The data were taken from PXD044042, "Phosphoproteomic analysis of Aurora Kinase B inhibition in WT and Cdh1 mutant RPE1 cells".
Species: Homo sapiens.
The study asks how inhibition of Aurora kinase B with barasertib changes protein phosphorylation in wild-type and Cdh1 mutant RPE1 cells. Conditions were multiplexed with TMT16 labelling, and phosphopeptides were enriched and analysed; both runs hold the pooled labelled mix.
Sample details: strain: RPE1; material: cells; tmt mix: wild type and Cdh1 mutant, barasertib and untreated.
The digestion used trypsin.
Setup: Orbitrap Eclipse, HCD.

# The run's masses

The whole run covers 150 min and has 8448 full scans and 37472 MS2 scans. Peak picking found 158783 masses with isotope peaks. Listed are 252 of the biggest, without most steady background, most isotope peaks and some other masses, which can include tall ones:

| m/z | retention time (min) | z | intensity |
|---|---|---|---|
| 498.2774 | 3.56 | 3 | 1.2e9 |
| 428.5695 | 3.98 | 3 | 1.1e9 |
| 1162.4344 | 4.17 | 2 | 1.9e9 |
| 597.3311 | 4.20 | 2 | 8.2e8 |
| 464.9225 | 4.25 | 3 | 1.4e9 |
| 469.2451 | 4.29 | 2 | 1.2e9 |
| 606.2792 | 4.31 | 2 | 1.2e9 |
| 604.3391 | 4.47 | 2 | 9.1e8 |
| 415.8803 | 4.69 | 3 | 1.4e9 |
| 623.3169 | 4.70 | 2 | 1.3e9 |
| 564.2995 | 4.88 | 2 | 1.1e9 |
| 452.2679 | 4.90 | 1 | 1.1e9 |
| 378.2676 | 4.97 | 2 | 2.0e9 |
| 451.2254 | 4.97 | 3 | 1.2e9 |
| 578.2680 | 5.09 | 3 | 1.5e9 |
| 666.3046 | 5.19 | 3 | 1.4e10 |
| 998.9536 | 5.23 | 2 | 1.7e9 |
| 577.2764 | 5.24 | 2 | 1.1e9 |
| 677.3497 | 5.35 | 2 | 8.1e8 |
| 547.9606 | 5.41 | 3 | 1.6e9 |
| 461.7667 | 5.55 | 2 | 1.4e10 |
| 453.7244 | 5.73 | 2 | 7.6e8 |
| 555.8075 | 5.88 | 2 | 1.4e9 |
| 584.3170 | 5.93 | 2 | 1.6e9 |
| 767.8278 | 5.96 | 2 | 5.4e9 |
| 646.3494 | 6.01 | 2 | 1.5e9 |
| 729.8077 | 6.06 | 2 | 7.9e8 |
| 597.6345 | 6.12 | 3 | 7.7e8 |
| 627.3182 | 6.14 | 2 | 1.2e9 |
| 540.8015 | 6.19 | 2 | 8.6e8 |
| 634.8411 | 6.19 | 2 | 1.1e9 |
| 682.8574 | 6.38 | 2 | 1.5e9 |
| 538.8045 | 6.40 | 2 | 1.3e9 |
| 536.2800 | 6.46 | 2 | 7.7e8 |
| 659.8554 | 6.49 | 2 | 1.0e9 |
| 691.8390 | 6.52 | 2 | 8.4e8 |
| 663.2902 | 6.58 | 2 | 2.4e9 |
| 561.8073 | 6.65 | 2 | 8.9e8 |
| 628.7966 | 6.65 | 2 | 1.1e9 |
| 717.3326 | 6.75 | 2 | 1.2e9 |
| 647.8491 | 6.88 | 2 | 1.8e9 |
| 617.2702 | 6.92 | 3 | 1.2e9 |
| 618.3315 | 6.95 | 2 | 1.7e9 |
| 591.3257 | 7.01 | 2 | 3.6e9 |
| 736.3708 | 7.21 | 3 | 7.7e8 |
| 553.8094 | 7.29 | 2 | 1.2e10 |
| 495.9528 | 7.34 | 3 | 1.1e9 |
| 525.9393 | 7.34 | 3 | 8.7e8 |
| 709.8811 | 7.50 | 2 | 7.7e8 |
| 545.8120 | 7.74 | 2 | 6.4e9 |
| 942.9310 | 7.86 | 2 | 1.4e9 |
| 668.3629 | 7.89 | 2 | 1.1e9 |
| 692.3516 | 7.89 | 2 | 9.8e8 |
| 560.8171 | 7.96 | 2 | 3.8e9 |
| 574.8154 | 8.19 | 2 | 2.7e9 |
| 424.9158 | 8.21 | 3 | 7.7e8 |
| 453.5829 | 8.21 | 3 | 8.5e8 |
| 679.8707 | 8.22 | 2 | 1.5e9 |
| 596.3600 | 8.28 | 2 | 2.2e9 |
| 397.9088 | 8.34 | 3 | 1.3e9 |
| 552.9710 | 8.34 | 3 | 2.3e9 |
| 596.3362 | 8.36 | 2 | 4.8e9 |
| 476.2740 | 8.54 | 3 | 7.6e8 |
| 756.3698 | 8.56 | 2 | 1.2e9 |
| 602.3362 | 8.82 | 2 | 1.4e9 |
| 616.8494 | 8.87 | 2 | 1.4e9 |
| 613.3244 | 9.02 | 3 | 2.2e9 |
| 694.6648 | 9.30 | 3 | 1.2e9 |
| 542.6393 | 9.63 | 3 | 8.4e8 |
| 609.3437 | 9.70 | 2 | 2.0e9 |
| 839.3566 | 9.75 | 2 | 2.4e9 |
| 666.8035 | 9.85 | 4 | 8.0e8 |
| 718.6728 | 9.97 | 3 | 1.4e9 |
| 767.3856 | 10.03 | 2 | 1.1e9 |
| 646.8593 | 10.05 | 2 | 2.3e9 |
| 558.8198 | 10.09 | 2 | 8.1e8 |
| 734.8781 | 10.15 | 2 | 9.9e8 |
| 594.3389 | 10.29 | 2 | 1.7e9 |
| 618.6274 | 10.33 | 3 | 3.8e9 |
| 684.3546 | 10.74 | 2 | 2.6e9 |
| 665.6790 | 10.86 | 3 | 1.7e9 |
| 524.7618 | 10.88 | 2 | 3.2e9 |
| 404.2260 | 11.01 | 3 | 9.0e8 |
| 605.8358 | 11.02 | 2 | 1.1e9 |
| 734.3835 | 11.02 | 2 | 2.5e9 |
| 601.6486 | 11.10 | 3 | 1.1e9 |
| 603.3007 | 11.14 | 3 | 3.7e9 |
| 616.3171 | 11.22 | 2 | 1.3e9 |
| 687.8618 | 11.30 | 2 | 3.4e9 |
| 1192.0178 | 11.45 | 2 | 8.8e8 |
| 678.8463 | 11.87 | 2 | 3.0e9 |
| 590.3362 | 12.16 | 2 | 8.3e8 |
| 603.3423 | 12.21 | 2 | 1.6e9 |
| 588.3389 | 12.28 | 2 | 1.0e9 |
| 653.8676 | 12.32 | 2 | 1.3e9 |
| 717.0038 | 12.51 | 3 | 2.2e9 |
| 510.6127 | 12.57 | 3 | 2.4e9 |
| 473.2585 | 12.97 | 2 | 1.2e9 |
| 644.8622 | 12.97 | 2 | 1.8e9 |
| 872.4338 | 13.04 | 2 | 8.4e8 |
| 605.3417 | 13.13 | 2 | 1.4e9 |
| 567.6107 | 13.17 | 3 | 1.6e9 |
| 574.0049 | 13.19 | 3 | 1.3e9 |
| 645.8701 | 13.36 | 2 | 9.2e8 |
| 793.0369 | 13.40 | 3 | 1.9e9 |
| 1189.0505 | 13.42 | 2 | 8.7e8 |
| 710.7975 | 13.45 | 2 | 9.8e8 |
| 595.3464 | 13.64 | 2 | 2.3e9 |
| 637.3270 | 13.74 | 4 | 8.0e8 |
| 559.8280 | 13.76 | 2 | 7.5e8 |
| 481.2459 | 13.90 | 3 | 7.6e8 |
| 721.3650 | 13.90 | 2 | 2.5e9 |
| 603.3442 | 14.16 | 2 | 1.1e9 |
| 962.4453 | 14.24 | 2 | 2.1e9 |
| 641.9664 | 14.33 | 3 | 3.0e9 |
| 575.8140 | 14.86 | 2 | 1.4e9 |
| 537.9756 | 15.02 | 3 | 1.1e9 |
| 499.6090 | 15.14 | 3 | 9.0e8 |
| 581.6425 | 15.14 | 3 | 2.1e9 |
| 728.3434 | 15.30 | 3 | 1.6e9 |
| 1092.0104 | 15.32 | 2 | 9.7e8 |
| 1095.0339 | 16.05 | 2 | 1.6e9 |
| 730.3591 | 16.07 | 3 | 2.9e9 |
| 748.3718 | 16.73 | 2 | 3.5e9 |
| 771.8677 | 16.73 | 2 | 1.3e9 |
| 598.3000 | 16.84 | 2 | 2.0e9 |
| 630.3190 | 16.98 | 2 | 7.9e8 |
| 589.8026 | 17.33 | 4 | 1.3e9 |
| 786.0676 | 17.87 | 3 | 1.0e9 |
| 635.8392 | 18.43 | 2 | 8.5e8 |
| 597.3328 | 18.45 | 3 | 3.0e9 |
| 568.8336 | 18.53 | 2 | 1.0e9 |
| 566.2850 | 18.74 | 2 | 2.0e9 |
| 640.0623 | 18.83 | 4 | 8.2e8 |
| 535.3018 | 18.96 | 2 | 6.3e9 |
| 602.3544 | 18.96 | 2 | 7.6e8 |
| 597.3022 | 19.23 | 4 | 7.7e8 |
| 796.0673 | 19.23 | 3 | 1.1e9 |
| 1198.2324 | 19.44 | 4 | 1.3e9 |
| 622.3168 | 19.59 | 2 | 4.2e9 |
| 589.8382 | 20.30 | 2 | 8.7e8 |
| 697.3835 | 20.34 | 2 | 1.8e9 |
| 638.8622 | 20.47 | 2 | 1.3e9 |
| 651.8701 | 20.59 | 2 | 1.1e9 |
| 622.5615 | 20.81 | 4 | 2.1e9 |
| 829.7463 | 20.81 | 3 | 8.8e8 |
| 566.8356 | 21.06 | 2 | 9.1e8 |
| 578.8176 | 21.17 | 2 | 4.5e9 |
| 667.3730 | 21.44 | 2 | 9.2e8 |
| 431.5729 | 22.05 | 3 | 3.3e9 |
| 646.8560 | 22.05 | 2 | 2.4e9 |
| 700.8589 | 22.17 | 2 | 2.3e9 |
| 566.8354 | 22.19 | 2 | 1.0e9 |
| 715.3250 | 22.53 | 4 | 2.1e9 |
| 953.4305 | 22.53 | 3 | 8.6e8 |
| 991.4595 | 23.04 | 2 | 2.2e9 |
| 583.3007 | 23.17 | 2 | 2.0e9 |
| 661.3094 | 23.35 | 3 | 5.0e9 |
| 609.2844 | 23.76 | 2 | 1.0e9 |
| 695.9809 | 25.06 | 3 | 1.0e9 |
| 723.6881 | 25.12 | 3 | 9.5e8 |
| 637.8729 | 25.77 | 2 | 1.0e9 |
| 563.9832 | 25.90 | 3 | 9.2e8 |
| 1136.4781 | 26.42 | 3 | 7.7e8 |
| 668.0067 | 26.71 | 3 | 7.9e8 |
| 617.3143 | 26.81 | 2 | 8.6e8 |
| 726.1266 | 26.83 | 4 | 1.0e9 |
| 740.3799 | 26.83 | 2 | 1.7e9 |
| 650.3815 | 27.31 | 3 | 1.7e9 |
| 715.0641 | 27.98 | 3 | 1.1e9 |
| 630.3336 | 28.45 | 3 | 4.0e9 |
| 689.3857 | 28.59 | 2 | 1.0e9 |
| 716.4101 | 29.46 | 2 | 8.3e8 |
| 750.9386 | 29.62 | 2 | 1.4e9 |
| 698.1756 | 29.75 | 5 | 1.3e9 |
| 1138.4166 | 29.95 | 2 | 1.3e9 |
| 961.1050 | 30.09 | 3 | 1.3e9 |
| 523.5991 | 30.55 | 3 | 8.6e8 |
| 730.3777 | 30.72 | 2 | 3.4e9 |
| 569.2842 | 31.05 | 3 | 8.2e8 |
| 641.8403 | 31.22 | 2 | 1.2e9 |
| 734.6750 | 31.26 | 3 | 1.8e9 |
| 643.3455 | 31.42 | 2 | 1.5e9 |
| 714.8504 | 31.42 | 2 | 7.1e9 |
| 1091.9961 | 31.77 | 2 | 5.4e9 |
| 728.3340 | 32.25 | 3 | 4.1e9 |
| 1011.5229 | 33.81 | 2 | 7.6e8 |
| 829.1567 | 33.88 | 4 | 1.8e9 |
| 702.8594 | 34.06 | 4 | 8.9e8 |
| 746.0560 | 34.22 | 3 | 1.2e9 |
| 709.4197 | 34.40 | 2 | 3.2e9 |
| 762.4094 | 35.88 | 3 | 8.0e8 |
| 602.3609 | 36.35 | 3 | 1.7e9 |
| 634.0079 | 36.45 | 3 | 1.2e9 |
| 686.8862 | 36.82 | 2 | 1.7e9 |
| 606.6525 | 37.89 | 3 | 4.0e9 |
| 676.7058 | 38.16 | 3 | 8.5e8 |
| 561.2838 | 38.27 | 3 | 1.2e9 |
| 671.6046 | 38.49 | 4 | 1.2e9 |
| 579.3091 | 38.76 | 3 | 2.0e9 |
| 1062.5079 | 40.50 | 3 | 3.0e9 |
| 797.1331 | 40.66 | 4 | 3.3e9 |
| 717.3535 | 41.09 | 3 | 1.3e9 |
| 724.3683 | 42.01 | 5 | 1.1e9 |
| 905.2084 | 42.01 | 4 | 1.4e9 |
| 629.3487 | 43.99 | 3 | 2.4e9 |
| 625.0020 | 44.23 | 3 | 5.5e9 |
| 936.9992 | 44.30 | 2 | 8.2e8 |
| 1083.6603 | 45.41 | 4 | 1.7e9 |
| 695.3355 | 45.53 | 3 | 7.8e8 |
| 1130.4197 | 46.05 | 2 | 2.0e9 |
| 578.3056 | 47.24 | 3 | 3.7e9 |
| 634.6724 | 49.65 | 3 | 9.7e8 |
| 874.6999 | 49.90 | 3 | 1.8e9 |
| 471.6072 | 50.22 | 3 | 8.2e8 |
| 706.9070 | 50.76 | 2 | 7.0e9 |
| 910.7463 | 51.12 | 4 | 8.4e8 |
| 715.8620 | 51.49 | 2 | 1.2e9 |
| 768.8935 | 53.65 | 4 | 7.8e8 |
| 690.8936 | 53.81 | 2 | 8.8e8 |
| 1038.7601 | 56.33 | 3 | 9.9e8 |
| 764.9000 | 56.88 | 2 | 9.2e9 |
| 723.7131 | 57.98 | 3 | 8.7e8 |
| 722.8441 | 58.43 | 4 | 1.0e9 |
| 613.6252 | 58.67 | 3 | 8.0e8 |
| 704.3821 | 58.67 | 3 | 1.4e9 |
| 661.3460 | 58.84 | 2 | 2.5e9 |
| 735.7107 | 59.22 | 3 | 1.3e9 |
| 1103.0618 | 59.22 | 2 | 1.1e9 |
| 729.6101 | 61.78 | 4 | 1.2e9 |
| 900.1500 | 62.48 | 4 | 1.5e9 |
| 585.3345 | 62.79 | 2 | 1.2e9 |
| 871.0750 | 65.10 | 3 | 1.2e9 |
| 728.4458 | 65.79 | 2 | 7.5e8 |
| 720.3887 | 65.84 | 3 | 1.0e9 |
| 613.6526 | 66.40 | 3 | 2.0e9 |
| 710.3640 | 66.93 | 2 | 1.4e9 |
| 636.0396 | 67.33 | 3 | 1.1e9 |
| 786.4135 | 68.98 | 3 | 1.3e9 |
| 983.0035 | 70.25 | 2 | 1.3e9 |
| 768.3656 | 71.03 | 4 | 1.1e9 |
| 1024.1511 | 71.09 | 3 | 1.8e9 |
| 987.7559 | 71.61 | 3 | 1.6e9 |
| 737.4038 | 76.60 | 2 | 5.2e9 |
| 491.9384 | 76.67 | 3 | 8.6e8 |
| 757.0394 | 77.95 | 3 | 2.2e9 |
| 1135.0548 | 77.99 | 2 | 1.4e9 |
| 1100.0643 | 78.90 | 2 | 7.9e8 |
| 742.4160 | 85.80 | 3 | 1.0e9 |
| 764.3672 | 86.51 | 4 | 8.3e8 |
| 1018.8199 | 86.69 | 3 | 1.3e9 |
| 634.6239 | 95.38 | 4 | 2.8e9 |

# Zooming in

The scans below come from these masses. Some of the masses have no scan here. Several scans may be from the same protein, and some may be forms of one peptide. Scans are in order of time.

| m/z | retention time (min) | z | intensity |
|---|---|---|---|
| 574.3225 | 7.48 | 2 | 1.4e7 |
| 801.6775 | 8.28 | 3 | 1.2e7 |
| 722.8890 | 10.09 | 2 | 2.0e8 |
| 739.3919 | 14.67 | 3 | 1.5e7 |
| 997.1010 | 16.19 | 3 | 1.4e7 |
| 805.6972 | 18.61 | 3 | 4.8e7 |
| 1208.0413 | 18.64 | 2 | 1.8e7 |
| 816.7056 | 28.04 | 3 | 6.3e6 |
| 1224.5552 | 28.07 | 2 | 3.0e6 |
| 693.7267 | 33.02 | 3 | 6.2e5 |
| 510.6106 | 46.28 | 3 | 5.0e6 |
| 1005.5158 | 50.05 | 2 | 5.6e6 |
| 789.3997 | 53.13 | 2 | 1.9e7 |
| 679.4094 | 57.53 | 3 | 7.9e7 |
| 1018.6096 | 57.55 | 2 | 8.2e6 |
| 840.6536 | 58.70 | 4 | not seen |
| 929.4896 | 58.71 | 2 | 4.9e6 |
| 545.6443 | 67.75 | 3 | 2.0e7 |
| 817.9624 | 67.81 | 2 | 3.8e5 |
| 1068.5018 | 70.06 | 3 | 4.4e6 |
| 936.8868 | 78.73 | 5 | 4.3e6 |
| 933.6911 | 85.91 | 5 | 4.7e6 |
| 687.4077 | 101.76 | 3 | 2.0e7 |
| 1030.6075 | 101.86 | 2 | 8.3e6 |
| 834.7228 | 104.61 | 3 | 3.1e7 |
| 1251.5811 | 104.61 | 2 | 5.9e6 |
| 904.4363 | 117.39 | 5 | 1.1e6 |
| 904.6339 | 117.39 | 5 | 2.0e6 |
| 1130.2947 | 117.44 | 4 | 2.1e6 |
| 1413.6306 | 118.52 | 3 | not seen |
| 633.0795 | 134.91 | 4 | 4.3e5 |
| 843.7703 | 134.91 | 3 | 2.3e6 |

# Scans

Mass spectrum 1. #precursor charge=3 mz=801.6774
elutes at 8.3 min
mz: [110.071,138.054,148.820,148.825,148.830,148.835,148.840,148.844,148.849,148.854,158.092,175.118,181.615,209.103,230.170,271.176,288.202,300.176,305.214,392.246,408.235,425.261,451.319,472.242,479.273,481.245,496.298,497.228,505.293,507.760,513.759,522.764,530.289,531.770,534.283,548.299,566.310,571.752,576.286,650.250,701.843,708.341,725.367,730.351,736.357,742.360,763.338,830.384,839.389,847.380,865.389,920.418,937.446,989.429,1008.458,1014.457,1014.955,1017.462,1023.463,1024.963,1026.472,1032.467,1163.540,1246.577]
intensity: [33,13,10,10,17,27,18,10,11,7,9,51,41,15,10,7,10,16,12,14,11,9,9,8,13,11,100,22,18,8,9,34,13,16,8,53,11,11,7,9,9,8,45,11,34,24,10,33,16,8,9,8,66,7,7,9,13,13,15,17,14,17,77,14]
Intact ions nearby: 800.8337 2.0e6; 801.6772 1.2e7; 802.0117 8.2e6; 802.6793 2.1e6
Interpretation: [+304.2071]-SSS[+79.9663]PC[+57.0215]RT[+79.9663]PEPDNDAHLR, fairly high
Identified fragments: 496.298 y4+; 1163.540 y10+; 937.446 y8+; 548.299 b3-H3PO4+; 175.118 y1+; 725.367 y6+; 830.384 y14-H3PO4++; 110.071 imm(H); 209.103 int AH; 392.246 b1+; 1246.577 y11-H3PO4+; 479.273 b2+; 305.214 intact tag; 408.235 y3-NH3+; 571.752 b7-H3PO4++; 481.245 b6-H3PO4++; 288.202 y2+; 650.250 int PDNDAH; 158.092 y1-NH3+; 425.261 y3+; 701.843 y12-H3PO4++; 920.418 y8-NH3+; 708.341 y6-NH3+; 271.176 y2-NH3+

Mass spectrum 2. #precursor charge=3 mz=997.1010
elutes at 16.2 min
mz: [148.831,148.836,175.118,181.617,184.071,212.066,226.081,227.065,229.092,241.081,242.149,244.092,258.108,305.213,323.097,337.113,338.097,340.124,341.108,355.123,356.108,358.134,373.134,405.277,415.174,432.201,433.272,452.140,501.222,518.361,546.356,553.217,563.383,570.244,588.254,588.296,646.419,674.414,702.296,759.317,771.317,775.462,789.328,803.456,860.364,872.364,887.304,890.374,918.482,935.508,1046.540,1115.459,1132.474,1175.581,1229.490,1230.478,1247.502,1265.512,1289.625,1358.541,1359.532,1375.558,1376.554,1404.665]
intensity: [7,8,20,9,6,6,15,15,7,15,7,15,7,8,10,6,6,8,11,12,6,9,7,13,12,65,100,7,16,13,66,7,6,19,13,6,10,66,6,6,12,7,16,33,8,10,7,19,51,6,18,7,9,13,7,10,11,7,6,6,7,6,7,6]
Interpretation: [+304.2071]-QLQEDQENNLQDNQTSNSS[+79.9663]PC[+57.0215]R, high
Identified fragments: 433.272 b1+; 546.356 b2+; 674.414 b3+; 432.201 y3+; 918.482 b5+; 803.456 b4+; 175.118 y1+; 890.374 y8-H3PO4+; 1046.540 b6+; 501.222 y4-H3PO4+; 789.328 y7-H3PO4+; 244.092 int DQ; 1175.581 b7+; 405.277 a1+; 518.361 a2+; 588.254 y5-H3PO4+; 415.174 y3-NH3+; 355.123 int QED-H2O; 1247.502 y11-H3PO4+; 646.419 a3+; 1132.474 y10-H3PO4+; 358.134 int ENN; 305.213 intact tag; 340.124 int ENN-H2O; 373.134 int QED; 258.108 int QE; 775.462 a4+; 242.149 int LQ; 1376.554 y12-H3PO4+ iso1; 229.092 int NN; 887.304 y7+; 702.296 y6-H3PO4+; 1289.625 b8+; 1375.558 y12-H3PO4+

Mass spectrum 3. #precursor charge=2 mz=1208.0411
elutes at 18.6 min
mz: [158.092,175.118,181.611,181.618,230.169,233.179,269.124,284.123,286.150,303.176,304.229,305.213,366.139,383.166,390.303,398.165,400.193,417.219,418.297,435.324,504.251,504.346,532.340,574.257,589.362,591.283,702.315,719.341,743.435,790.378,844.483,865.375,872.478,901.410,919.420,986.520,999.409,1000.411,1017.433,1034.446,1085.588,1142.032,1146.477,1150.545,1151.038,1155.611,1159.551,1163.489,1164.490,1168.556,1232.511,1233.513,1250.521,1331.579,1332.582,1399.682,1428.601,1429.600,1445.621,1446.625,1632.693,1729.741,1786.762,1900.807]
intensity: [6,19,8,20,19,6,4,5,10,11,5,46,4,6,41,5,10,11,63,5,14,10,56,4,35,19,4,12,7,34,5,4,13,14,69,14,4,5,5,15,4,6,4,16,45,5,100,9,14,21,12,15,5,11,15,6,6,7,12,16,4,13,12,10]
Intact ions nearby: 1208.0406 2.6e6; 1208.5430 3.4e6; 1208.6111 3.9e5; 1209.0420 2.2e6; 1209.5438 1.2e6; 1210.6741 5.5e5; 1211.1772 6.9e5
Interpretation: [+304.2071]-LNGPGENVS[+79.9663]EDEAQSSNQR, high
Identified fragments: 919.420 y8+; 418.297 b1+; 532.340 b2+; 305.213 intact tag; 390.303 a1+; 589.362 b3+; 790.378 y7+; 175.118 y1+; 591.283 y5+; 1446.625 y13-H3PO4+ iso1; 1233.513 y11-H3PO4+ iso1; 1034.446 y9+; 1332.582 y12-H3PO4+ iso1; 901.410 y8-H2O+; 504.251 y4+; 986.520 b7+; 872.478 b6+; 719.341 y6+; 1445.621 y13-H3PO4+; 1232.511 y11-H3PO4+; 1331.579 y12-H3PO4+; 303.176 y2+; 417.219 y3+; 400.193 y3-NH3+; 504.346 a2+; 286.150 y2-NH3+; 1163.489 y10+; 743.435 b5+; 158.092 y1-NH3+; 844.483 a6+; 284.123 int PGE; 398.165 int PGEN; 269.124 int NGP; 574.257 y5-NH3+; 1085.588 b8+; 702.315 y6-NH3+

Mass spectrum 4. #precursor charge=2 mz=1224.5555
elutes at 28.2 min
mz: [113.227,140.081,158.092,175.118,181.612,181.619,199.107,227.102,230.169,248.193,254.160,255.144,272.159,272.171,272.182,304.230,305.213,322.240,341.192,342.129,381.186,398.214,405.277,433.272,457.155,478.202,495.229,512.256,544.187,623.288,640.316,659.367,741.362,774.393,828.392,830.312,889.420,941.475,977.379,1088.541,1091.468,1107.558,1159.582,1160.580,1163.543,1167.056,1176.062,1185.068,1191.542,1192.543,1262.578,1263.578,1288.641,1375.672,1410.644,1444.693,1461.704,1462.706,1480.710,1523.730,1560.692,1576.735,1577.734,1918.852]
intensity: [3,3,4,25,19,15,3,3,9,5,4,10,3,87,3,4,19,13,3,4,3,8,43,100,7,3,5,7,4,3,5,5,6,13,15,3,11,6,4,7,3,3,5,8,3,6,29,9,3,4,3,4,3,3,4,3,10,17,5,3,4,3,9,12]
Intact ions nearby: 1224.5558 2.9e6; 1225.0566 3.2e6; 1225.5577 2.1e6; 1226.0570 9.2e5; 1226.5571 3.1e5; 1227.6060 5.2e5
Interpretation: [+304.2071]-QPEDDSSQAFISTQNGS[+79.9663]PR, high
Identified fragments: 433.272 b1+; 272.171 y2+; 405.277 a1+; 175.118 y1+; 305.213 intact tag; 1462.706 y14-H3PO4+ iso1; 828.392 y8-H3PO4+; 774.393 b4+; 889.420 b5+; 255.144 y2-NH3+; 1461.704 y14-H3PO4+; 398.214 y4-H3PO4+; 457.155 int PEDD; 1088.541 y10-H3PO4+; 512.256 y5-H3PO4+; 941.475 y9-H3PO4+; 741.362 y7-H3PO4+; 640.316 y6-H3PO4+; 659.367 b3+; 1159.582 y11-H3PO4+; 254.160 y2-H2O+; 342.129 int PED; 158.092 y1-NH3+; 544.187 int PEDDS; 1263.578 b9+ iso1; 1192.543 b8+ iso1; 1191.542 b8+; 1576.735 y15-H3PO4+; 1262.578 b9+; 1163.543 a8+; 341.192 y3-H3PO4+; 199.107 int PE-CO; 227.102 int PE

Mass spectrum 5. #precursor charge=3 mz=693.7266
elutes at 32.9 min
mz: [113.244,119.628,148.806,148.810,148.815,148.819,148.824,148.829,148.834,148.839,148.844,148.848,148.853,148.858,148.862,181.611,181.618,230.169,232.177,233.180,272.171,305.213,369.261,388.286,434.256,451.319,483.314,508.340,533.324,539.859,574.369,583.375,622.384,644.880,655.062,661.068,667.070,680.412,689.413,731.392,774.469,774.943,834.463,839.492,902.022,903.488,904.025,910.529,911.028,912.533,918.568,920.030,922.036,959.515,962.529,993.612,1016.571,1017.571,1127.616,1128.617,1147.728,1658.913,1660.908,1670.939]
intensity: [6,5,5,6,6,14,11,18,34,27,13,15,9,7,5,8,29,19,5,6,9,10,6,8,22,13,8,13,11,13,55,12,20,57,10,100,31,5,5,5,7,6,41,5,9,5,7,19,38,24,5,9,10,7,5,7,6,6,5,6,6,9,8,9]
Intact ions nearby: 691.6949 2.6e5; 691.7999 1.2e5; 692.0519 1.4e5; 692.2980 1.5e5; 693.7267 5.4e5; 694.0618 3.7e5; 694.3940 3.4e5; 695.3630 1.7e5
Interpretation: [+304.2071]-EVK[+304.2071]LS[+79.9663]PDNGK[+304.2071], high
Identified fragments: 661.068 p-H3PO4+++; 574.369 b5-H3PO4++; 834.463 y5+; 434.256 b1+; 622.384 y3+; 451.319 y1+; 508.340 y2+; 539.859 b4++; 533.324 b2+; 305.213 intact tag; 483.314 b3++; 774.469 y9-H3PO4++; 1147.728 b5-H3PO4+; 1017.571 y7-H3PO4+ iso1; 1016.571 y7-H3PO4+; 903.488 y6-H3PO4+; 680.412 b7-H3PO4++

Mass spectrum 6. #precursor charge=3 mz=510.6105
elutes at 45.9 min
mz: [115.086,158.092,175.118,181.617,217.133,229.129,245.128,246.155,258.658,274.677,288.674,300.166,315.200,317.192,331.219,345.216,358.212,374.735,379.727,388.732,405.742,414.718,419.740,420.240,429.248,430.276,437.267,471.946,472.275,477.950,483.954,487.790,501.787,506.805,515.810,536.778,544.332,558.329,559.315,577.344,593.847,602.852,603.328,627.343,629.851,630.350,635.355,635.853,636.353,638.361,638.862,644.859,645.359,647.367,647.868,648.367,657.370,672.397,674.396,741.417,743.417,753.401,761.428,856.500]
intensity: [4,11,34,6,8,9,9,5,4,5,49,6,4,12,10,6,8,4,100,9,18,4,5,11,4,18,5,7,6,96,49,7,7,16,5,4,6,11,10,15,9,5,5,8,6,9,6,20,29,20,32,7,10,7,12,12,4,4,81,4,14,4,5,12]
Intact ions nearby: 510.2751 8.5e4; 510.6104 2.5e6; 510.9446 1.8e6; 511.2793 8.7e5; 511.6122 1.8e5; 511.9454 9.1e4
Interpretation: [+304.2071]-DRLS[+79.9663]PFLAAR, high
Identified fragments: 379.727 b4-H3PO4++; 477.950 p-H3PO4+++; 674.396 y6+; 288.674 b2++; 175.118 y1+; 430.276 y4+; 506.805 y9-H3PO4++; 577.344 y5+; 743.417 y7-H3PO4+; 317.192 y3+; 856.500 y8-H3PO4+; 558.329 b2-H2O+; 158.092 y1-NH3+; 420.240 b1+; 559.315 b2-NH3+; 245.128 int PF; 593.847 b8-H3PO4++; 229.129 y2-NH3+; 358.212 int PFL; 217.133 int PF-CO; 501.787 b6-H3PO4++; 345.216 b3++; 300.166 y3-NH3+; 246.155 y2+; 672.397 b3-NH3+; 657.370 y6-NH3+; 429.248 int PFLA

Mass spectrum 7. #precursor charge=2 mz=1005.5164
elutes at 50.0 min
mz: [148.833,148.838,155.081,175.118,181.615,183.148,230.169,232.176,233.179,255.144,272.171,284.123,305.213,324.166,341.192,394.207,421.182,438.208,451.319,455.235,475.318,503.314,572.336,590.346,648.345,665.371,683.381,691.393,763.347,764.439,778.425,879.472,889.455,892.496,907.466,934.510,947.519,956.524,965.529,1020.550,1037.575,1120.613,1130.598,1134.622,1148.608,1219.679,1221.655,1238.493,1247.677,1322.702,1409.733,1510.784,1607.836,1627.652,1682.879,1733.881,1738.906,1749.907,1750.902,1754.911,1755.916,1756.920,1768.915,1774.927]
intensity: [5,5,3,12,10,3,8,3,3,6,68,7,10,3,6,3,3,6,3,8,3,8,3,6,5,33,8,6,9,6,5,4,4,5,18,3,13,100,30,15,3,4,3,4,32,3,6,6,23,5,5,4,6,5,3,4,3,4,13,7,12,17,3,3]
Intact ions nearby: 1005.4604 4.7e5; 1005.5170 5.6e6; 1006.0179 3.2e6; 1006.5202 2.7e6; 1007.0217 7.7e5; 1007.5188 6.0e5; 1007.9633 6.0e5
Interpretation: [+304.2071]-PTSTSELQVPINS[+79.9663]PR, high
Identified fragments: 956.524 p-H3PO4++; 272.171 y2+; 665.371 y6-H3PO4+; 1148.608 b8+; 1247.677 b9+; 907.466 b6+; 1020.550 b7+; 175.118 y1+; 305.213 intact tag; 763.347 y6+; 455.235 y4-H3PO4+; 503.314 b2+; 691.393 b4+; 1221.655 y11-H3PO4+; 764.439 y7-H3PO4+; 590.346 b3+; 341.192 y3-H3PO4+; 255.144 y2-NH3+; 892.496 y8-H3PO4+; 1409.733 y13-H3PO4+; 1322.702 y12-H3PO4+; 778.425 b5+; 879.472 a6+; 1120.613 a8+; 1134.622 y10-H3PO4+; 889.455 b6-H2O+; 1510.784 y14-H3PO4+; 1130.598 b8-H2O+; 475.318 a2+; 1219.679 a9+; 572.336 b3-H2O+

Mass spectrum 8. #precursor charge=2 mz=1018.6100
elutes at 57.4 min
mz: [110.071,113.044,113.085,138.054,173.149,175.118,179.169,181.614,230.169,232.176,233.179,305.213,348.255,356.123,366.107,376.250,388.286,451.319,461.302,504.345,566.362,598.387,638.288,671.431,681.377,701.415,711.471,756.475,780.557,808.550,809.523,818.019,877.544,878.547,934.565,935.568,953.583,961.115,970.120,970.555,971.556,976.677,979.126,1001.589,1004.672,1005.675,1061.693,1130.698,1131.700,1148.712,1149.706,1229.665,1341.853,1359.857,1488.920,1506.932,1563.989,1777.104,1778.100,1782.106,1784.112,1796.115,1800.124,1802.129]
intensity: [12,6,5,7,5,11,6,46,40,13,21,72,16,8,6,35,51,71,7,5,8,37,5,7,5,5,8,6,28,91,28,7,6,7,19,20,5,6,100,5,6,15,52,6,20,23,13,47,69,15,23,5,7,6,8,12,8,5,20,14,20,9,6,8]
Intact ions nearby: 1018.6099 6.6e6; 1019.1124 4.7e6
Interpretation: [+304.2071]-AK[+304.2071]PVGS[+79.9663]PLFK[+304.2071], high
Identified fragments: 808.550 b2+; 305.213 intact tag; 451.319 y1+; 598.387 y2+; 376.250 b1+; 780.557 a2+; 1005.675 b4+ iso1; 1004.672 b4+; 935.568 y6-H3PO4+ iso1; 934.565 y6-H3PO4+; 348.255 a1+; 976.677 a4+; 1061.693 b5+; 711.471 y3+; 877.544 y5-H3PO4+

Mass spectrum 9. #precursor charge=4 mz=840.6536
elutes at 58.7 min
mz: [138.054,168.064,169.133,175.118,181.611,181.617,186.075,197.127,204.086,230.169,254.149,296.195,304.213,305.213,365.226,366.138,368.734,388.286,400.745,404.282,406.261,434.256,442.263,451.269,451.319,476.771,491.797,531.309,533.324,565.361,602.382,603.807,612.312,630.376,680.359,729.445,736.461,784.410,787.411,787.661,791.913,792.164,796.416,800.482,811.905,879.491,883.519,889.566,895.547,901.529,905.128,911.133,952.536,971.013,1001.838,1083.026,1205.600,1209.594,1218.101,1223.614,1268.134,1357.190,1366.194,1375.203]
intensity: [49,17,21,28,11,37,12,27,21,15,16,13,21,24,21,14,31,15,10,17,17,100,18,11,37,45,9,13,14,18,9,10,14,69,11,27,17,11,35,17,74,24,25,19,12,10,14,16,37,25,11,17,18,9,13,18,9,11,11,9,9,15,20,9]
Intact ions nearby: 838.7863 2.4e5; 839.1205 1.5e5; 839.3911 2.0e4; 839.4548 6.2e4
Interpretation: [+304.2071]-EPVVATVALTEARDS[+79.9663]DS[+79.9663]SDTDEK[+304.2071]R, very low or [+304.2071]-EPVVATVALTEARDS[+79.9663]DSS[+79.9663]DTDEK[+304.2071]R, very low or [+304.2071]-EPVVATVALT[+79.9663]EARDSDS[+79.9663]SDTDEK[+304.2071]R, very low or [+304.2071]-EPVVATVALT[+79.9663]EARDSDSS[+79.9663]DTDEK[+304.2071]R, very low
Identified fragments, taking the likeliest candidate: 434.256 b1+; 630.376 b3+; 476.771 y5++; 368.734 y3++; 175.118 y1+; 729.445 b4+; 901.529 b6+; 305.213 intact tag; 304.213 y2++; 800.482 b5+; 952.536 y5+; 736.461 y3+; 406.261 a1+; 883.519 b6-H2O+; 612.312 y8-H3PO4++; 531.309 b2+; 296.195 int PVV; 602.382 a3+; 1223.614 y8-H3PO4+; 971.013 b16-H3PO4++

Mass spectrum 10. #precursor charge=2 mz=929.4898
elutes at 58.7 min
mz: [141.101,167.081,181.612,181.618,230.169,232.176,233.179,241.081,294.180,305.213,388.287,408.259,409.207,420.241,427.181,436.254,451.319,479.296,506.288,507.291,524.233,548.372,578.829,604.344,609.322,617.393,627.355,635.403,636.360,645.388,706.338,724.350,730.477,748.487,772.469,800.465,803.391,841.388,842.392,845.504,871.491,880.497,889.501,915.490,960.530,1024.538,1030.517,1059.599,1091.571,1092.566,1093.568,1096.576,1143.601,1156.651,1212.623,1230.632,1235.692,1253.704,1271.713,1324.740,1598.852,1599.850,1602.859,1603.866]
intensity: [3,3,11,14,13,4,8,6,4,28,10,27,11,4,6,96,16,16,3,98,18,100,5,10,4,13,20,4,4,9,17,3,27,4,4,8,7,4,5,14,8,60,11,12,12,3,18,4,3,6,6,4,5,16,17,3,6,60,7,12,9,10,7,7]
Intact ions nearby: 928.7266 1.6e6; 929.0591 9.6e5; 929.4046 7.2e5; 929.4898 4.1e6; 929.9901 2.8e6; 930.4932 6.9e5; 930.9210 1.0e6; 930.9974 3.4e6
Interpretation: [+304.2071]-MAPPVDDLS[+79.9663]PK[+304.2071], high
Identified fragments: 548.372 y2+; 507.291 b2+; 436.254 b1+; 880.497 p-H3PO4++; 1253.704 y9-H3PO4+; 305.213 intact tag; 730.477 y4-H3PO4+; 408.259 a1+; 627.355 y9-H3PO4++; 1030.517 b7+; 524.233 int PPVDD; 1212.623 b9-H3PO4+; 451.319 y1+; 1156.651 y8-H3PO4+; 479.296 a2+; 845.504 y5-H3PO4+; 617.393 y3-H3PO4+; 960.530 y6-H3PO4+; 915.490 b6+; 1324.740 y10-H3PO4+; 409.207 int PPVD; 604.344 b3+; 800.465 b5+; 427.181 int PVDD; 1143.601 b8+; 578.829 y8-H3PO4++; 294.180 int PPV; 1059.599 y7-H3PO4+; 772.469 a5+

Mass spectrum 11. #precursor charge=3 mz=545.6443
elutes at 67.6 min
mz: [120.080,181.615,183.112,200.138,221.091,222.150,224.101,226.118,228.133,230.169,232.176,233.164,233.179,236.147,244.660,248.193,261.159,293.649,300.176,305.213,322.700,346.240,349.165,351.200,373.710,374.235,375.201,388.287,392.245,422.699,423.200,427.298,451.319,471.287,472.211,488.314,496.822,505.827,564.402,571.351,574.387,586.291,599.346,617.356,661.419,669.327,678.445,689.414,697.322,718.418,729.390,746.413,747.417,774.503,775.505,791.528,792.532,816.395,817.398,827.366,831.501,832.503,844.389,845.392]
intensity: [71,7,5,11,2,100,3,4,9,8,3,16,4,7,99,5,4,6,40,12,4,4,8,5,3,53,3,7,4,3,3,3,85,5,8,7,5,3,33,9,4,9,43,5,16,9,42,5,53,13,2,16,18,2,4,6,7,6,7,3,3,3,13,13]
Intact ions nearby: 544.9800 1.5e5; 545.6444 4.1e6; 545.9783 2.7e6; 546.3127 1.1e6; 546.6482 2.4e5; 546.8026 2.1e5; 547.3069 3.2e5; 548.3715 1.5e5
Interpretation: [+304.2071]-S[+79.9663]PQFINLK[+304.2071], high
Identified fragments: 451.319 y1+; 120.080 imm(F); 697.322 b3+; 599.346 b3-H3PO4+; 678.445 y3+; 564.402 y2+; 746.413 b4-H3PO4+; 233.164 int FI-CO; 661.419 y3-NH3+; 845.392 b4+ iso1; 844.389 b4+; 305.213 intact tag; 200.138 int IN-CO; 228.133 int IN; 669.327 a3+; 472.211 b1+; 791.528 y4+; 816.395 a4+; 471.287 b2-H3PO4+; 261.159 int FI; 226.118 int PQ; 375.201 int FIN; 827.366 b4-NH3+; 774.503 y4-NH3+

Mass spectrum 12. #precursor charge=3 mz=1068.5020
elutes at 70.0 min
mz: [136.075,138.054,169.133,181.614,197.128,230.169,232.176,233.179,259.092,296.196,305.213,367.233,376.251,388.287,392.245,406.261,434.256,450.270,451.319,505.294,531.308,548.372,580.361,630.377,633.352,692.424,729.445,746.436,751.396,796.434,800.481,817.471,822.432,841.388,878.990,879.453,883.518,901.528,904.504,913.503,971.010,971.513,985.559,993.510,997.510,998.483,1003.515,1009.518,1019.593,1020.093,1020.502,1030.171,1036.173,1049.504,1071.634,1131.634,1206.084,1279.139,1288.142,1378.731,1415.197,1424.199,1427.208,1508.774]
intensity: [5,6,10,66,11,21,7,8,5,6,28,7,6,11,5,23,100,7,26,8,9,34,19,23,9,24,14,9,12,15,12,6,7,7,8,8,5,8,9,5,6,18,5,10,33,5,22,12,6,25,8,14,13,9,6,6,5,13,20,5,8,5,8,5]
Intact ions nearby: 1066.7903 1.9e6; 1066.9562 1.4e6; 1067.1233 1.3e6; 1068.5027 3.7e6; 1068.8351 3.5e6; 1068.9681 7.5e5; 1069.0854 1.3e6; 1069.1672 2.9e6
Interpretation: [+304.2071]-EPVVATVALTEARDS[+79.9663]DS[+79.9663]SDTDEK[+304.2071], medium or [+304.2071]-EPVVATVALTEARDS[+79.9663]DSS[+79.9663]DTDEK[+304.2071], very low
Identified fragments, taking the likeliest candidate: 434.256 b1+; 305.213 intact tag; 451.319 y1+; 630.377 b3+; 406.261 a1+; 580.361 y2+; 796.434 y4+; 729.445 b4+; 800.481 b5+; 531.308 b2+; 878.990 b14++; 901.528 b6+; 367.233 int PVVA; 296.196 int PVV; 1071.634 b8+; 971.010 b16-H3PO4++; 913.503 b15-H3PO4++; 883.518 b6-H2O+

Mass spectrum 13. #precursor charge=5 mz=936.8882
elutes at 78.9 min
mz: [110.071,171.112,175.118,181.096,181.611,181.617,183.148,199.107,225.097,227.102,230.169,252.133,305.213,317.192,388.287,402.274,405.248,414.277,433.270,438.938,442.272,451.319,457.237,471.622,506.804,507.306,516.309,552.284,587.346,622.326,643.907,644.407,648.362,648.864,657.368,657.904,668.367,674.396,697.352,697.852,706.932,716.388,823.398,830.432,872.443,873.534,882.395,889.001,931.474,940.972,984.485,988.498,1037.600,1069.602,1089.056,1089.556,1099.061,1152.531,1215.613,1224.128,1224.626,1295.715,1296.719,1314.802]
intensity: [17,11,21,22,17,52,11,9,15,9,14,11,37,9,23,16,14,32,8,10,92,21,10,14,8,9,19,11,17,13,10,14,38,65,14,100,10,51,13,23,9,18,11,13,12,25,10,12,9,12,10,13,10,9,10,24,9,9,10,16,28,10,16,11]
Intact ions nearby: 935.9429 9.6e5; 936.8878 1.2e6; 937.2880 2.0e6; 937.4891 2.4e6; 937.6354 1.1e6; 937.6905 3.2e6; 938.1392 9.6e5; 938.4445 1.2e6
Relative to scan 6, the neutral mass is about 3150.59 Da heavier. Recurring here: scan 6's y1+, y3+ and y6+.
Interpretation: [+304.2071]-HPELTK[+304.2071]PPPLM[+15.9949]AAEPTAPLSHSASSDPADRLS[+79.9663]PFLAAR, low
Identified fragments: 657.904 b6++; 442.272 b1+; 674.396 y6+; 648.362 y12-H3PO4++; 305.213 intact tag; 414.277 a1+; 873.534 int PELTK[+304.2071]; 1089.556 y21-H3PO4++ iso1; 175.118 y1+; 110.071 imm(H); 1296.719 y12-H3PO4+ iso1; 405.248 int PPPL; 657.368 y6-NH3+; 697.352 y12++; 552.284 int PPPLM[+15.9949]; 1314.802 b6+; 1295.715 y12-H3PO4+; 668.367 b3+; 438.938 b6+++; 1089.056 y21-H3PO4++; 317.192 y3+; 507.306 y9-H3PO4++ iso1; 506.804 y9-H3PO4++

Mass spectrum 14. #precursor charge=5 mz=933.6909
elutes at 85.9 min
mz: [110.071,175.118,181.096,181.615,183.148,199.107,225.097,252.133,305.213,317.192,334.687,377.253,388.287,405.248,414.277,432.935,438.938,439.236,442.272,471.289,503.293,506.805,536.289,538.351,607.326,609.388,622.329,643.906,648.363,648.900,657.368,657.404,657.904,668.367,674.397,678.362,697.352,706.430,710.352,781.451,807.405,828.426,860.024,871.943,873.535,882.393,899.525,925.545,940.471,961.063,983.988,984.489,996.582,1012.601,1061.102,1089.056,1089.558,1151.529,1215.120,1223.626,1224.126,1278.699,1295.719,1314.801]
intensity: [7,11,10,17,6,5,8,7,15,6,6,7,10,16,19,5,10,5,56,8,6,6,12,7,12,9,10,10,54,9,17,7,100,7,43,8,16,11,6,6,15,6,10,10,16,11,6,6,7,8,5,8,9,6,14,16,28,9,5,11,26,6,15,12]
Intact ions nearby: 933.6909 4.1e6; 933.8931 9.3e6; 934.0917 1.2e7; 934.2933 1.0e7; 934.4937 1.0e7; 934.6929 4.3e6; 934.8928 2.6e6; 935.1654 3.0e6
Compared with scan 6, this peptide measures about 3134.61 Da heavier. Shared peaks include that scan's y1+, y3+ and y6+.
Interpretation: [+304.2071]-HPELTK[+304.2071]PPPLMAAEPTAPLSHSASSDPADRLS[+79.9663]PFLAAR, high
Identified fragments: 657.904 b6++; 442.272 b1+; 648.363 y12-H3PO4++; 674.397 y6+; 1089.558 y21-H3PO4++ iso1; 1224.126 y24-H3PO4++ iso1; 414.277 a1+; 657.368 y6-NH3+; 697.352 y12++; 873.535 int PELTK[+304.2071]; 1089.056 y21-H3PO4++; 405.248 int PPPL; 1295.719 y12-H3PO4+; 305.213 intact tag; 1061.102 b14++; 607.326 int PPPLMA; 1314.801 b6+; 536.289 int PPPLM; 706.430 b7++; 175.118 y1+; 1223.626 y24-H3PO4++; 181.096 int PT-H2O; 438.938 b6+++; 871.943 y17-H3PO4++; 860.024 b10++; 648.900 b6-H2O++; 996.582 b13++; 984.489 y19-H3PO4++ iso1; 471.289 b7+++; 225.097 int SH; 961.063 b12++; 940.471 y18-H3PO4++; 668.367 b3+; 110.071 imm(H); 506.805 y9-H3PO4++; 925.545 b11++; 317.192 y3+; 334.687 b3++; 828.426 y16-H3PO4++; 781.451 b4+; 1012.601 y9-H3PO4+; 983.988 y19-H3PO4++; 199.107 int PT; 439.236 int PPLM

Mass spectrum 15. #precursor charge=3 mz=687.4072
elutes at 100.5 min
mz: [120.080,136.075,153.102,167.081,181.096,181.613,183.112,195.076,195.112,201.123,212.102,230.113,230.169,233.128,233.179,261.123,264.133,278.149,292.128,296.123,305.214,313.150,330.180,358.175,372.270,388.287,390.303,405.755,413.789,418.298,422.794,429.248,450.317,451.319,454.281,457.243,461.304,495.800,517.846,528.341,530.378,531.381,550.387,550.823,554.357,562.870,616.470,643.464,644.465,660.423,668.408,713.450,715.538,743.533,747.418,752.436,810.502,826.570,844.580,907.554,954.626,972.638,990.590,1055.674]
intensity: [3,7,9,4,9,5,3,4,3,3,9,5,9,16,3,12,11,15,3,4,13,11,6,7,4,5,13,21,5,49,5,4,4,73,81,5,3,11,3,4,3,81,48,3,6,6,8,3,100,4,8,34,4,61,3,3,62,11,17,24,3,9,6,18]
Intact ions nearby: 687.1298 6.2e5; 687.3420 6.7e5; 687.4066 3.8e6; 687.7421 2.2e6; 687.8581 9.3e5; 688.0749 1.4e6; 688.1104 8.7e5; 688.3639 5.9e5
Interpretation: [+304.2071]-ILIVTQT[+79.9663]PPYVK[+304.2071], high
Identified fragments: 644.465 b3+; 454.281 y5++; 531.381 b2+; 451.319 y1+; 810.502 y4+; 743.533 b4+; 418.298 b1+; 550.387 y2+; 713.450 y3+; 907.554 y5+; 405.755 y4++; 1055.674 b7-H3PO4+; 844.580 b5+; 233.128 int PY-CO; 305.214 intact tag; 390.303 a1+; 261.123 int PY; 826.570 b5-H2O+; 495.800 y6-H3PO4++; 972.638 b6+; 212.102 int TQ-H2O; 616.470 a3+; 358.175 int PPY; 136.075 imm(Y); 990.590 y6-H3PO4+; 457.243 int PPYV; 230.113 int TQ; 715.538 a4+; 195.112 int PP; 201.123 int VT; 183.112 int VT-H2O; 954.626 b6-H2O+

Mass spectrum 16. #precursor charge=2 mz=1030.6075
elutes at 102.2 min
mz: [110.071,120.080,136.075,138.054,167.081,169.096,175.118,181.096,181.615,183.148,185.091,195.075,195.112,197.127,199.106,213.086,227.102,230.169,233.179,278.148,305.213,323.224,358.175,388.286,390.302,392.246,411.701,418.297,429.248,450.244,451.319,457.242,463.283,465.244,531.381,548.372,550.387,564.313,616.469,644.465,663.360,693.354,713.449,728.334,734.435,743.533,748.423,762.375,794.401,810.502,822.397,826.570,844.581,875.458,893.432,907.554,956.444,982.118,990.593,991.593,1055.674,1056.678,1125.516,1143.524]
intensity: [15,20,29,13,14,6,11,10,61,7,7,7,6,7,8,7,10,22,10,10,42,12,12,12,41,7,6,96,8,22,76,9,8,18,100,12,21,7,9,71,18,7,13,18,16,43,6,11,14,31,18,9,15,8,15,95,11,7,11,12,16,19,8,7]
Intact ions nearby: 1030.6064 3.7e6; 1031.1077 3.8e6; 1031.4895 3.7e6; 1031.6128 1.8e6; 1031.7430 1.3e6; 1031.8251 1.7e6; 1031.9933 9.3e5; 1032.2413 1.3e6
Same neutral mass as scan 15, in a different charge state, but 2 min later. Recurring here: scan 15's b3+, b4+, b5+, y1+, y2+, y3+, y4+ and y5+.
Interpretation: [+304.2071]-ILIVTQT[+79.9663]PPYVK[+304.2071], high
Identified fragments: 531.381 b2+; 418.297 b1+; 907.554 y5+; 451.319 y1+; 644.465 b3+; 743.533 b4+; 305.213 intact tag; 390.302 a1+; 810.502 y4+; 136.075 imm(Y); 550.387 y2+; 1056.678 b7-H3PO4+ iso1; 1055.674 b7-H3PO4+; 844.581 b5+; 713.449 y3+; 991.593 y6-H3PO4+ iso1; 358.175 int PPY; 990.593 y6-H3PO4+; 457.242 int PPYV; 616.469 a3+; 826.570 b5-H2O+; 195.112 int PP

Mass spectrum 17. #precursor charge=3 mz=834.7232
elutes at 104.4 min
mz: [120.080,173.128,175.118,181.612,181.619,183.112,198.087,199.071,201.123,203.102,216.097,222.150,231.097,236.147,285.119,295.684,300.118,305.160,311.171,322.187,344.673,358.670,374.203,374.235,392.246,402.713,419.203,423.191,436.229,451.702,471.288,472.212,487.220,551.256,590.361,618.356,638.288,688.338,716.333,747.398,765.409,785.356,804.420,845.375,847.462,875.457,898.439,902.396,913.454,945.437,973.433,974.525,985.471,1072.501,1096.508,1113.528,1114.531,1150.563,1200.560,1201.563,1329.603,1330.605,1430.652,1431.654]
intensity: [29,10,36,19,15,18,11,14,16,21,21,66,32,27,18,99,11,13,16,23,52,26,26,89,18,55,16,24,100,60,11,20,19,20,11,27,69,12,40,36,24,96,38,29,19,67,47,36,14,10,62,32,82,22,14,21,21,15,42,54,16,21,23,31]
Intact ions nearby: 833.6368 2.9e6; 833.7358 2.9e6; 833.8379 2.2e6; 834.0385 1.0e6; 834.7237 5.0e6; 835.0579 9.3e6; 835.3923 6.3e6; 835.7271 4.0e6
Interpretation: [+304.2071]-S[+79.9663]PFEGAVTESQSLFSDNFR, high
Identified fragments: 436.229 y3+; 785.356 y6+; 985.471 y8+; 638.288 y5+; 875.457 b6-H3PO4+; 973.433 b6+; 1201.563 y10+ iso1; 898.439 y7+; 1200.560 y10+; 716.333 b3+; 804.420 b5-H3PO4+; 175.118 y1+; 747.398 b4-H3PO4+; 902.396 b5+; 231.097 int TE; 974.525 b7-H3PO4+; 1431.654 y12+ iso1; 845.375 b4+; 120.080 imm(F); 618.356 b3-H3PO4+; 1430.652 y12+; 322.187 y2+; 1072.501 b7+; 216.097 int SQ; 1330.605 y11+ iso1; 1114.531 y9+ iso1; 1113.528 y9+; 203.102 int TE-CO; 472.212 b1+; 551.256 y4+; 183.112 int VT-H2O; 201.123 int VT; 419.203 y3-NH3+; 1329.603 y11+; 1096.508 y9-NH3+; 305.160 y2-NH3+; 688.338 a3+; 198.087 int SQ-H2O; 471.288 b2-H3PO4+; 173.128 int VT-CO; 945.437 a6+

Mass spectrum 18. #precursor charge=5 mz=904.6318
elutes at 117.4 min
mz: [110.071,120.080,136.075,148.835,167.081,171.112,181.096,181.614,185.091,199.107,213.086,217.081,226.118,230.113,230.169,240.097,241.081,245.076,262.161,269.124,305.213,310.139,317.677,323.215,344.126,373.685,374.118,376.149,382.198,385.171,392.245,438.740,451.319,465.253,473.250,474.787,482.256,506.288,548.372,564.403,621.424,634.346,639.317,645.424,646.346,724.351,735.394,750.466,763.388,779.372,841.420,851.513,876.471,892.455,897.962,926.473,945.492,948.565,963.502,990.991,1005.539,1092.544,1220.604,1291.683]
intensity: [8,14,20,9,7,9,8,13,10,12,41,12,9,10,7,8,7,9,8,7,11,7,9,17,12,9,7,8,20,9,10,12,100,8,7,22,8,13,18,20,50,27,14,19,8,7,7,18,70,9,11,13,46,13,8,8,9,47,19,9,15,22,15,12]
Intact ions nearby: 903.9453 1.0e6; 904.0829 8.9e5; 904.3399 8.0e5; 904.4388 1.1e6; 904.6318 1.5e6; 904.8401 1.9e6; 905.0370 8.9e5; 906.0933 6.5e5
Interpretation: [+304.2071]-SNQELSEQGTSFSQ[+0.9840]TC[+57.0215]LTQFLEDEYPDMPTEGIK[+304.2071], low or [+304.2071]-SNQELSEQGTSFSQTC[+57.0215]LTQ[+0.9840]FLEDEYPDMPTEGIK[+304.2071], low or [+304.2071]-SNQELSEQGTSFSQTC[+57.0215]LTQFLEDEYPDMPTEGIK[+304.2071] with an M+1 precursor, very low
Identified fragments, taking the likeliest candidate: 451.319 y1+; 763.388 b4+; 621.424 y3+; 948.565 y6+; 876.471 b5+; 213.086 int PD; 634.346 b3+; 474.787 y6++; 1092.544 b7+; 564.403 y2+; 136.075 imm(Y); 963.502 b6+; 750.466 y4+; 1220.604 b8+; 120.080 imm(F); 506.288 b2+; 851.513 y5+; 199.107 int PT; 1291.683 y9+; 344.126 int PDM; 217.081 int SE; 305.213 intact tag; 392.245 b1+; 230.113 int TQ; 185.091 int PD-CO; 245.076 int ED; 171.112 int GI; 945.492 b6-H2O+; 385.171 int PTEG; 376.149 int YPD; 646.346 y9++; 181.096 int PT-H2O; 735.394 a4+; 374.118 int EDE

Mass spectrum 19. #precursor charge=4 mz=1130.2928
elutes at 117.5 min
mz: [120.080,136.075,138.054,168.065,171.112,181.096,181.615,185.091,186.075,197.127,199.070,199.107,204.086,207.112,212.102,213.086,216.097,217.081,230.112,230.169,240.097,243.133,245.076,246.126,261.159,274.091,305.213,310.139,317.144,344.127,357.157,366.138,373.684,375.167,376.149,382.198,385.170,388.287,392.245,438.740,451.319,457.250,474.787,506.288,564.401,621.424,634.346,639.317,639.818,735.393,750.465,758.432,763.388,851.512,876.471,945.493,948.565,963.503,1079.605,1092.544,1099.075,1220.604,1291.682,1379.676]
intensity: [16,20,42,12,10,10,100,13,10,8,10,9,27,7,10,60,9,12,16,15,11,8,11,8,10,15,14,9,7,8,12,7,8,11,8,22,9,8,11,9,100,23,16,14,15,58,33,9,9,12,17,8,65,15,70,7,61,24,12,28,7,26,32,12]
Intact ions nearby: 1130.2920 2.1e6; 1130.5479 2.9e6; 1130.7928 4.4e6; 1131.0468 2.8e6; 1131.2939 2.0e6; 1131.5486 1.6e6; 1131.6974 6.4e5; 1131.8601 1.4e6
Interpretation: [+304.2071]-SNQELSEQGTSFSQTC[+57.0215]LTQFLEDEYPDMPTEGIK[+304.2071], fairly high
Identified fragments: 451.319 y1+; 876.471 b5+; 763.388 b4+; 948.565 y6+; 213.086 int PD; 621.424 y3+; 634.346 b3+; 1291.682 y9+; 1092.544 b7+; 1220.604 b8+; 963.503 b6+; 136.075 imm(Y); 750.465 y4+; 230.112 int QT; 474.787 y6++; 120.080 imm(F); 564.401 y2+; 851.512 y5+; 305.213 intact tag; 506.288 b2+; 185.091 int PD-CO; 217.081 int SE; 735.393 a4+; 1079.605 y7+; 357.157 int TC[+57.0215]L-H2O; 245.076 int ED; 392.245 b1+; 375.167 int TC[+57.0215]L; 212.102 int QT-H2O; 261.159 int FL; 199.070 int SE-H2O; 171.112 int GI; 181.096 int PT-H2O; 385.170 int PTEG; 199.107 int PT; 216.097 int SQ; 344.127 int PDM; 243.133 int EL; 376.149 int YPD; 317.144 int SQT; 945.493 b6-H2O+

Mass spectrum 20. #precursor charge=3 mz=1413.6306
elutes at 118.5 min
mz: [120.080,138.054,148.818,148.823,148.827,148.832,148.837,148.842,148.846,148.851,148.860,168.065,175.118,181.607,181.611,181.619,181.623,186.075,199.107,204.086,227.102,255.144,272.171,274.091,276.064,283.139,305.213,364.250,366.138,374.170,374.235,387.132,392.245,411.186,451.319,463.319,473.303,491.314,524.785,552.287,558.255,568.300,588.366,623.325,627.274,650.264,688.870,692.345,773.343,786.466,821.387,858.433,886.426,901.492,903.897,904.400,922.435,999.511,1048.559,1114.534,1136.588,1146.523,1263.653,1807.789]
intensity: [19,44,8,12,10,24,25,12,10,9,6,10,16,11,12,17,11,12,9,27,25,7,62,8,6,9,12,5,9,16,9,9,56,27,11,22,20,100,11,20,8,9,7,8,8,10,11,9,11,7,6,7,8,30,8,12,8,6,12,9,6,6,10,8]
Interpretation: [+304.2071]-SVPPTDFSQLIDC[+57.0215]PEFVPGQAFC[+57.0215]SHTES[+79.9663]APNS[+79.9663]PR, very low or [+304.2071]-SVPPTDFSQLIDC[+57.0215]PEFVPGQAFC[+57.0215]SHT[+79.9663]ESAPNS[+79.9663]PR, very low or [+304.2071]-SVPPTDFSQLIDC[+57.0215]PEFVPGQAFC[+57.0215]S[+79.9663]HTESAPNS[+79.9663]PR, very low
Identified fragments, taking the likeliest candidate: 491.314 b2+; 272.171 y2+; 392.245 b1+; 901.492 b6+; 411.186 int PPTD; 227.102 int PE; 463.319 a2+; 552.287 y5-H3PO4+; 473.303 b2-H2O+; 120.080 imm(F); 175.118 y1+; 374.170 int PEF; 1048.559 b7+; 305.213 intact tag; 650.264 y5+; 1263.653 b9+; 199.107 int PT; 283.139 int PGQ; 387.132 int C[+57.0215]PE; 623.325 y6-H3PO4+; 558.255 int PPTDF; 786.466 b5+; 588.366 b3+; 255.144 y2-NH3+; 276.064 int DC[+57.0215]; 364.250 a1+

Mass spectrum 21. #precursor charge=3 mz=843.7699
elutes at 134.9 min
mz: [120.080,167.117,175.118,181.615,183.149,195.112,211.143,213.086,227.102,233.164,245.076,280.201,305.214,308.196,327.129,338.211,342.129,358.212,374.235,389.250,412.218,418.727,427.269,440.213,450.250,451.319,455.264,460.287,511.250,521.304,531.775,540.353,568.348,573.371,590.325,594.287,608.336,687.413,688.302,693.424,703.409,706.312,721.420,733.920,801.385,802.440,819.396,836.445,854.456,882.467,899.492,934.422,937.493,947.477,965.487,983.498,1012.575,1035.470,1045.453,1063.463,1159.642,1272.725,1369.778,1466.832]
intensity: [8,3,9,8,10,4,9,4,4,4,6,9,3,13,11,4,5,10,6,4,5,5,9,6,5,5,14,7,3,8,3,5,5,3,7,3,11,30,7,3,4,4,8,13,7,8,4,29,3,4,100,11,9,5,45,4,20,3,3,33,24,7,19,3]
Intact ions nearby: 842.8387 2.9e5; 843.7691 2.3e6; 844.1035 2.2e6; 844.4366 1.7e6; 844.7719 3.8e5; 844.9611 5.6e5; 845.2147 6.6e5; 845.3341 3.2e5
Interpretation: [+304.2071]-S[+79.9663]FSLDEPPLFIPDNIATIR, high
Identified fragments: 899.492 y8+; 965.487 b6-H3PO4+; 1063.463 b6+; 687.413 y6+; 836.445 b5-H3PO4+; 1159.642 y10+; 1012.575 y9+; 1369.778 y12+; 455.264 int PPLF; 733.920 y13++; 308.196 int PPL; 608.336 b3-H3PO4+; 327.129 int PDN; 934.422 b5+; 183.149 int PL-CO; 358.212 int PLF; 175.118 y1+; 211.143 int PL; 802.440 y7+; 120.080 imm(F); 521.304 b2-H3PO4+; 721.420 b4-H3PO4+; 688.302 b3-H2O+; 1272.725 y11+; 460.287 y4+; 801.385 b4-H2O+; 245.076 int DE; 440.213 int IPDN; 450.250 y8++; 342.129 int DEP; 568.348 int PPLFI; 819.396 b4+; 706.312 b3+; 227.102 int EP; 195.112 int PP; 213.086 int PD; 882.467 y8-NH3+; 389.250 y3+; 305.214 intact tag; 1045.453 b6-H2O+; 511.250 int PDNIA; 1466.832 y13+; 573.371 y5+; 167.117 int PP-CO; 1035.470 a6+

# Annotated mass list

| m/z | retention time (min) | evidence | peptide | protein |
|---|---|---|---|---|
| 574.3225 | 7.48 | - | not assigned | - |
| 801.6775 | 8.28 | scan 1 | [+304.2071]-SSS[+79.9663]PC[+57.0215]RT[+79.9663]PEPDNDAHLR | USP20 |
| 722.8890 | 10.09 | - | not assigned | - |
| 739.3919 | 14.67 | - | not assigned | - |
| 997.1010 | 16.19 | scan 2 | [+304.2071]-QLQEDQENNLQDNQTSNSS[+79.9663]PC[+57.0215]R | PHF3 |
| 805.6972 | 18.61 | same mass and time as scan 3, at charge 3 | [+304.2071]-LNGPGENVS[+79.9663]EDEAQSSNQR | LARP1B |
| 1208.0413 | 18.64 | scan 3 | [+304.2071]-LNGPGENVS[+79.9663]EDEAQSSNQR | LARP1B |
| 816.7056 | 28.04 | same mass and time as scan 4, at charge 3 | [+304.2071]-QPEDDSSQAFISTQNGS[+79.9663]PR | MAGI3 |
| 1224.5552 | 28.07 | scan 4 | [+304.2071]-QPEDDSSQAFISTQNGS[+79.9663]PR | MAGI3 |
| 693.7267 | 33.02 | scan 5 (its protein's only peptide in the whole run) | [+304.2071]-EVK[+304.2071]LS[+79.9663]PDNGK[+304.2071] | TRIM34 (rests on one peptide) |
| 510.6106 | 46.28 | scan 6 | [+304.2071]-DRLS[+79.9663]PFLAAR | TBC1D24 |
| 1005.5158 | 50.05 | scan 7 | [+304.2071]-PTSTSELQVPINS[+79.9663]PR | LARP1B |
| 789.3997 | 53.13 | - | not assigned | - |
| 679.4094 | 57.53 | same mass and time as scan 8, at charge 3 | [+304.2071]-AK[+304.2071]PVGS[+79.9663]PLFK[+304.2071] | PHF3 |
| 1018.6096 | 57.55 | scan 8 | [+304.2071]-AK[+304.2071]PVGS[+79.9663]PLFK[+304.2071] | PHF3 |
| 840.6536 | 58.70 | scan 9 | [+304.2071]-EPVVATVALTEARDS[+79.9663]DS[+79.9663]SDTDEK[+304.2071]R (site uncertain) | USP20 |
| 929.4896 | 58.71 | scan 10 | [+304.2071]-MAPPVDDLS[+79.9663]PK[+304.2071] | PHF3 |
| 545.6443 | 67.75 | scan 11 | [+304.2071]-S[+79.9663]PQFINLK[+304.2071] | PHF3 |
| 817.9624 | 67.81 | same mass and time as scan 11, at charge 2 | [+304.2071]-S[+79.9663]PQFINLK[+304.2071] | PHF3 |
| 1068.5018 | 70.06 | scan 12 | [+304.2071]-EPVVATVALTEARDS[+79.9663]DS[+79.9663]SDTDEK[+304.2071] (site uncertain) | USP20 |
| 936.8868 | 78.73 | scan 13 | [+304.2071]-HPELTK[+304.2071]PPPLM[+15.9949]AAEPTAPLSHSASSDPADRLS[+79.9663]PFLAAR (uncertain) | TBC1D24, if the peptide is right |
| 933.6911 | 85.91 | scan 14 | [+304.2071]-HPELTK[+304.2071]PPPLMAAEPTAPLSHSASSDPADRLS[+79.9663]PFLAAR | TBC1D24 |
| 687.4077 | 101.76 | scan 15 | [+304.2071]-ILIVTQT[+79.9663]PPYVK[+304.2071] | LARP1B |
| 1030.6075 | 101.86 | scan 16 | [+304.2071]-ILIVTQT[+79.9663]PPYVK[+304.2071] | LARP1B |
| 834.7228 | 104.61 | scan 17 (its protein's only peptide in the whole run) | [+304.2071]-S[+79.9663]PFEGAVTESQSLFSDNFR | CNOT4 (rests on one peptide) |
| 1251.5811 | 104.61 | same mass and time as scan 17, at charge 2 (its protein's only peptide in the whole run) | [+304.2071]-S[+79.9663]PFEGAVTESQSLFSDNFR | CNOT4 (rests on one peptide) |
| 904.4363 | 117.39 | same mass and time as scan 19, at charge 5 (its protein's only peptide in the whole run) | [+304.2071]-SNQELSEQGTSFSQTC[+57.0215]LTQFLEDEYPDMPTEGIK[+304.2071] | MRPL44 (rests on one peptide) |
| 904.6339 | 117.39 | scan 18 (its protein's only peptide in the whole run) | [+304.2071]-SNQELSEQGTSFSQ[+0.9840]TC[+57.0215]LTQFLEDEYPDMPTEGIK[+304.2071] (uncertain) | MRPL44 (rests on one peptide) |
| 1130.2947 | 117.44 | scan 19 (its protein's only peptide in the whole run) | [+304.2071]-SNQELSEQGTSFSQTC[+57.0215]LTQFLEDEYPDMPTEGIK[+304.2071] | MRPL44 (rests on one peptide) |
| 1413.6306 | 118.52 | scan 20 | [+304.2071]-SVPPTDFSQLIDC[+57.0215]PEFVPGQAFC[+57.0215]SHTES[+79.9663]APNS[+79.9663]PR (site uncertain) | LARP1B |
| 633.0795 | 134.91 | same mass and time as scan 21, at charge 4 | [+304.2071]-S[+79.9663]FSLDEPPLFIPDNIATIR | PHF3 |
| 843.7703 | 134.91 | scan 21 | [+304.2071]-S[+79.9663]FSLDEPPLFIPDNIATIR | PHF3 |

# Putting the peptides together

- Scans 1, 9 and 12: 3 peptides of Ubiquitin carboxyl-terminal hydrolase 20 (USP20, Q9Y2K6). These scans cover residues 249-272 and 371-387 of its 914 residues.
- Scans 2, 8, 10, 11 and 21: 5 peptides of PHD finger protein 3 (PHF3, Q92576). These scans cover residues 278-287, 680-698, 1125-1135, 1596-1617 and 1642-1649 of its 2039 residues.
- Scans 3, 7, 15, 16 and 20: 4 peptides of La-related protein 1B (LARP1B, Q659C4). These scans cover residues 52-70, 304-337, 448-459 and 888-902 of its 914 residues.
- Scans 6 and 14: 2 peptides of TBC1 domain family member 24 (TBC1D24, Q9ULP9). These scans cover residues 449-486 of its 559 residues. Scan 13 may belong here too.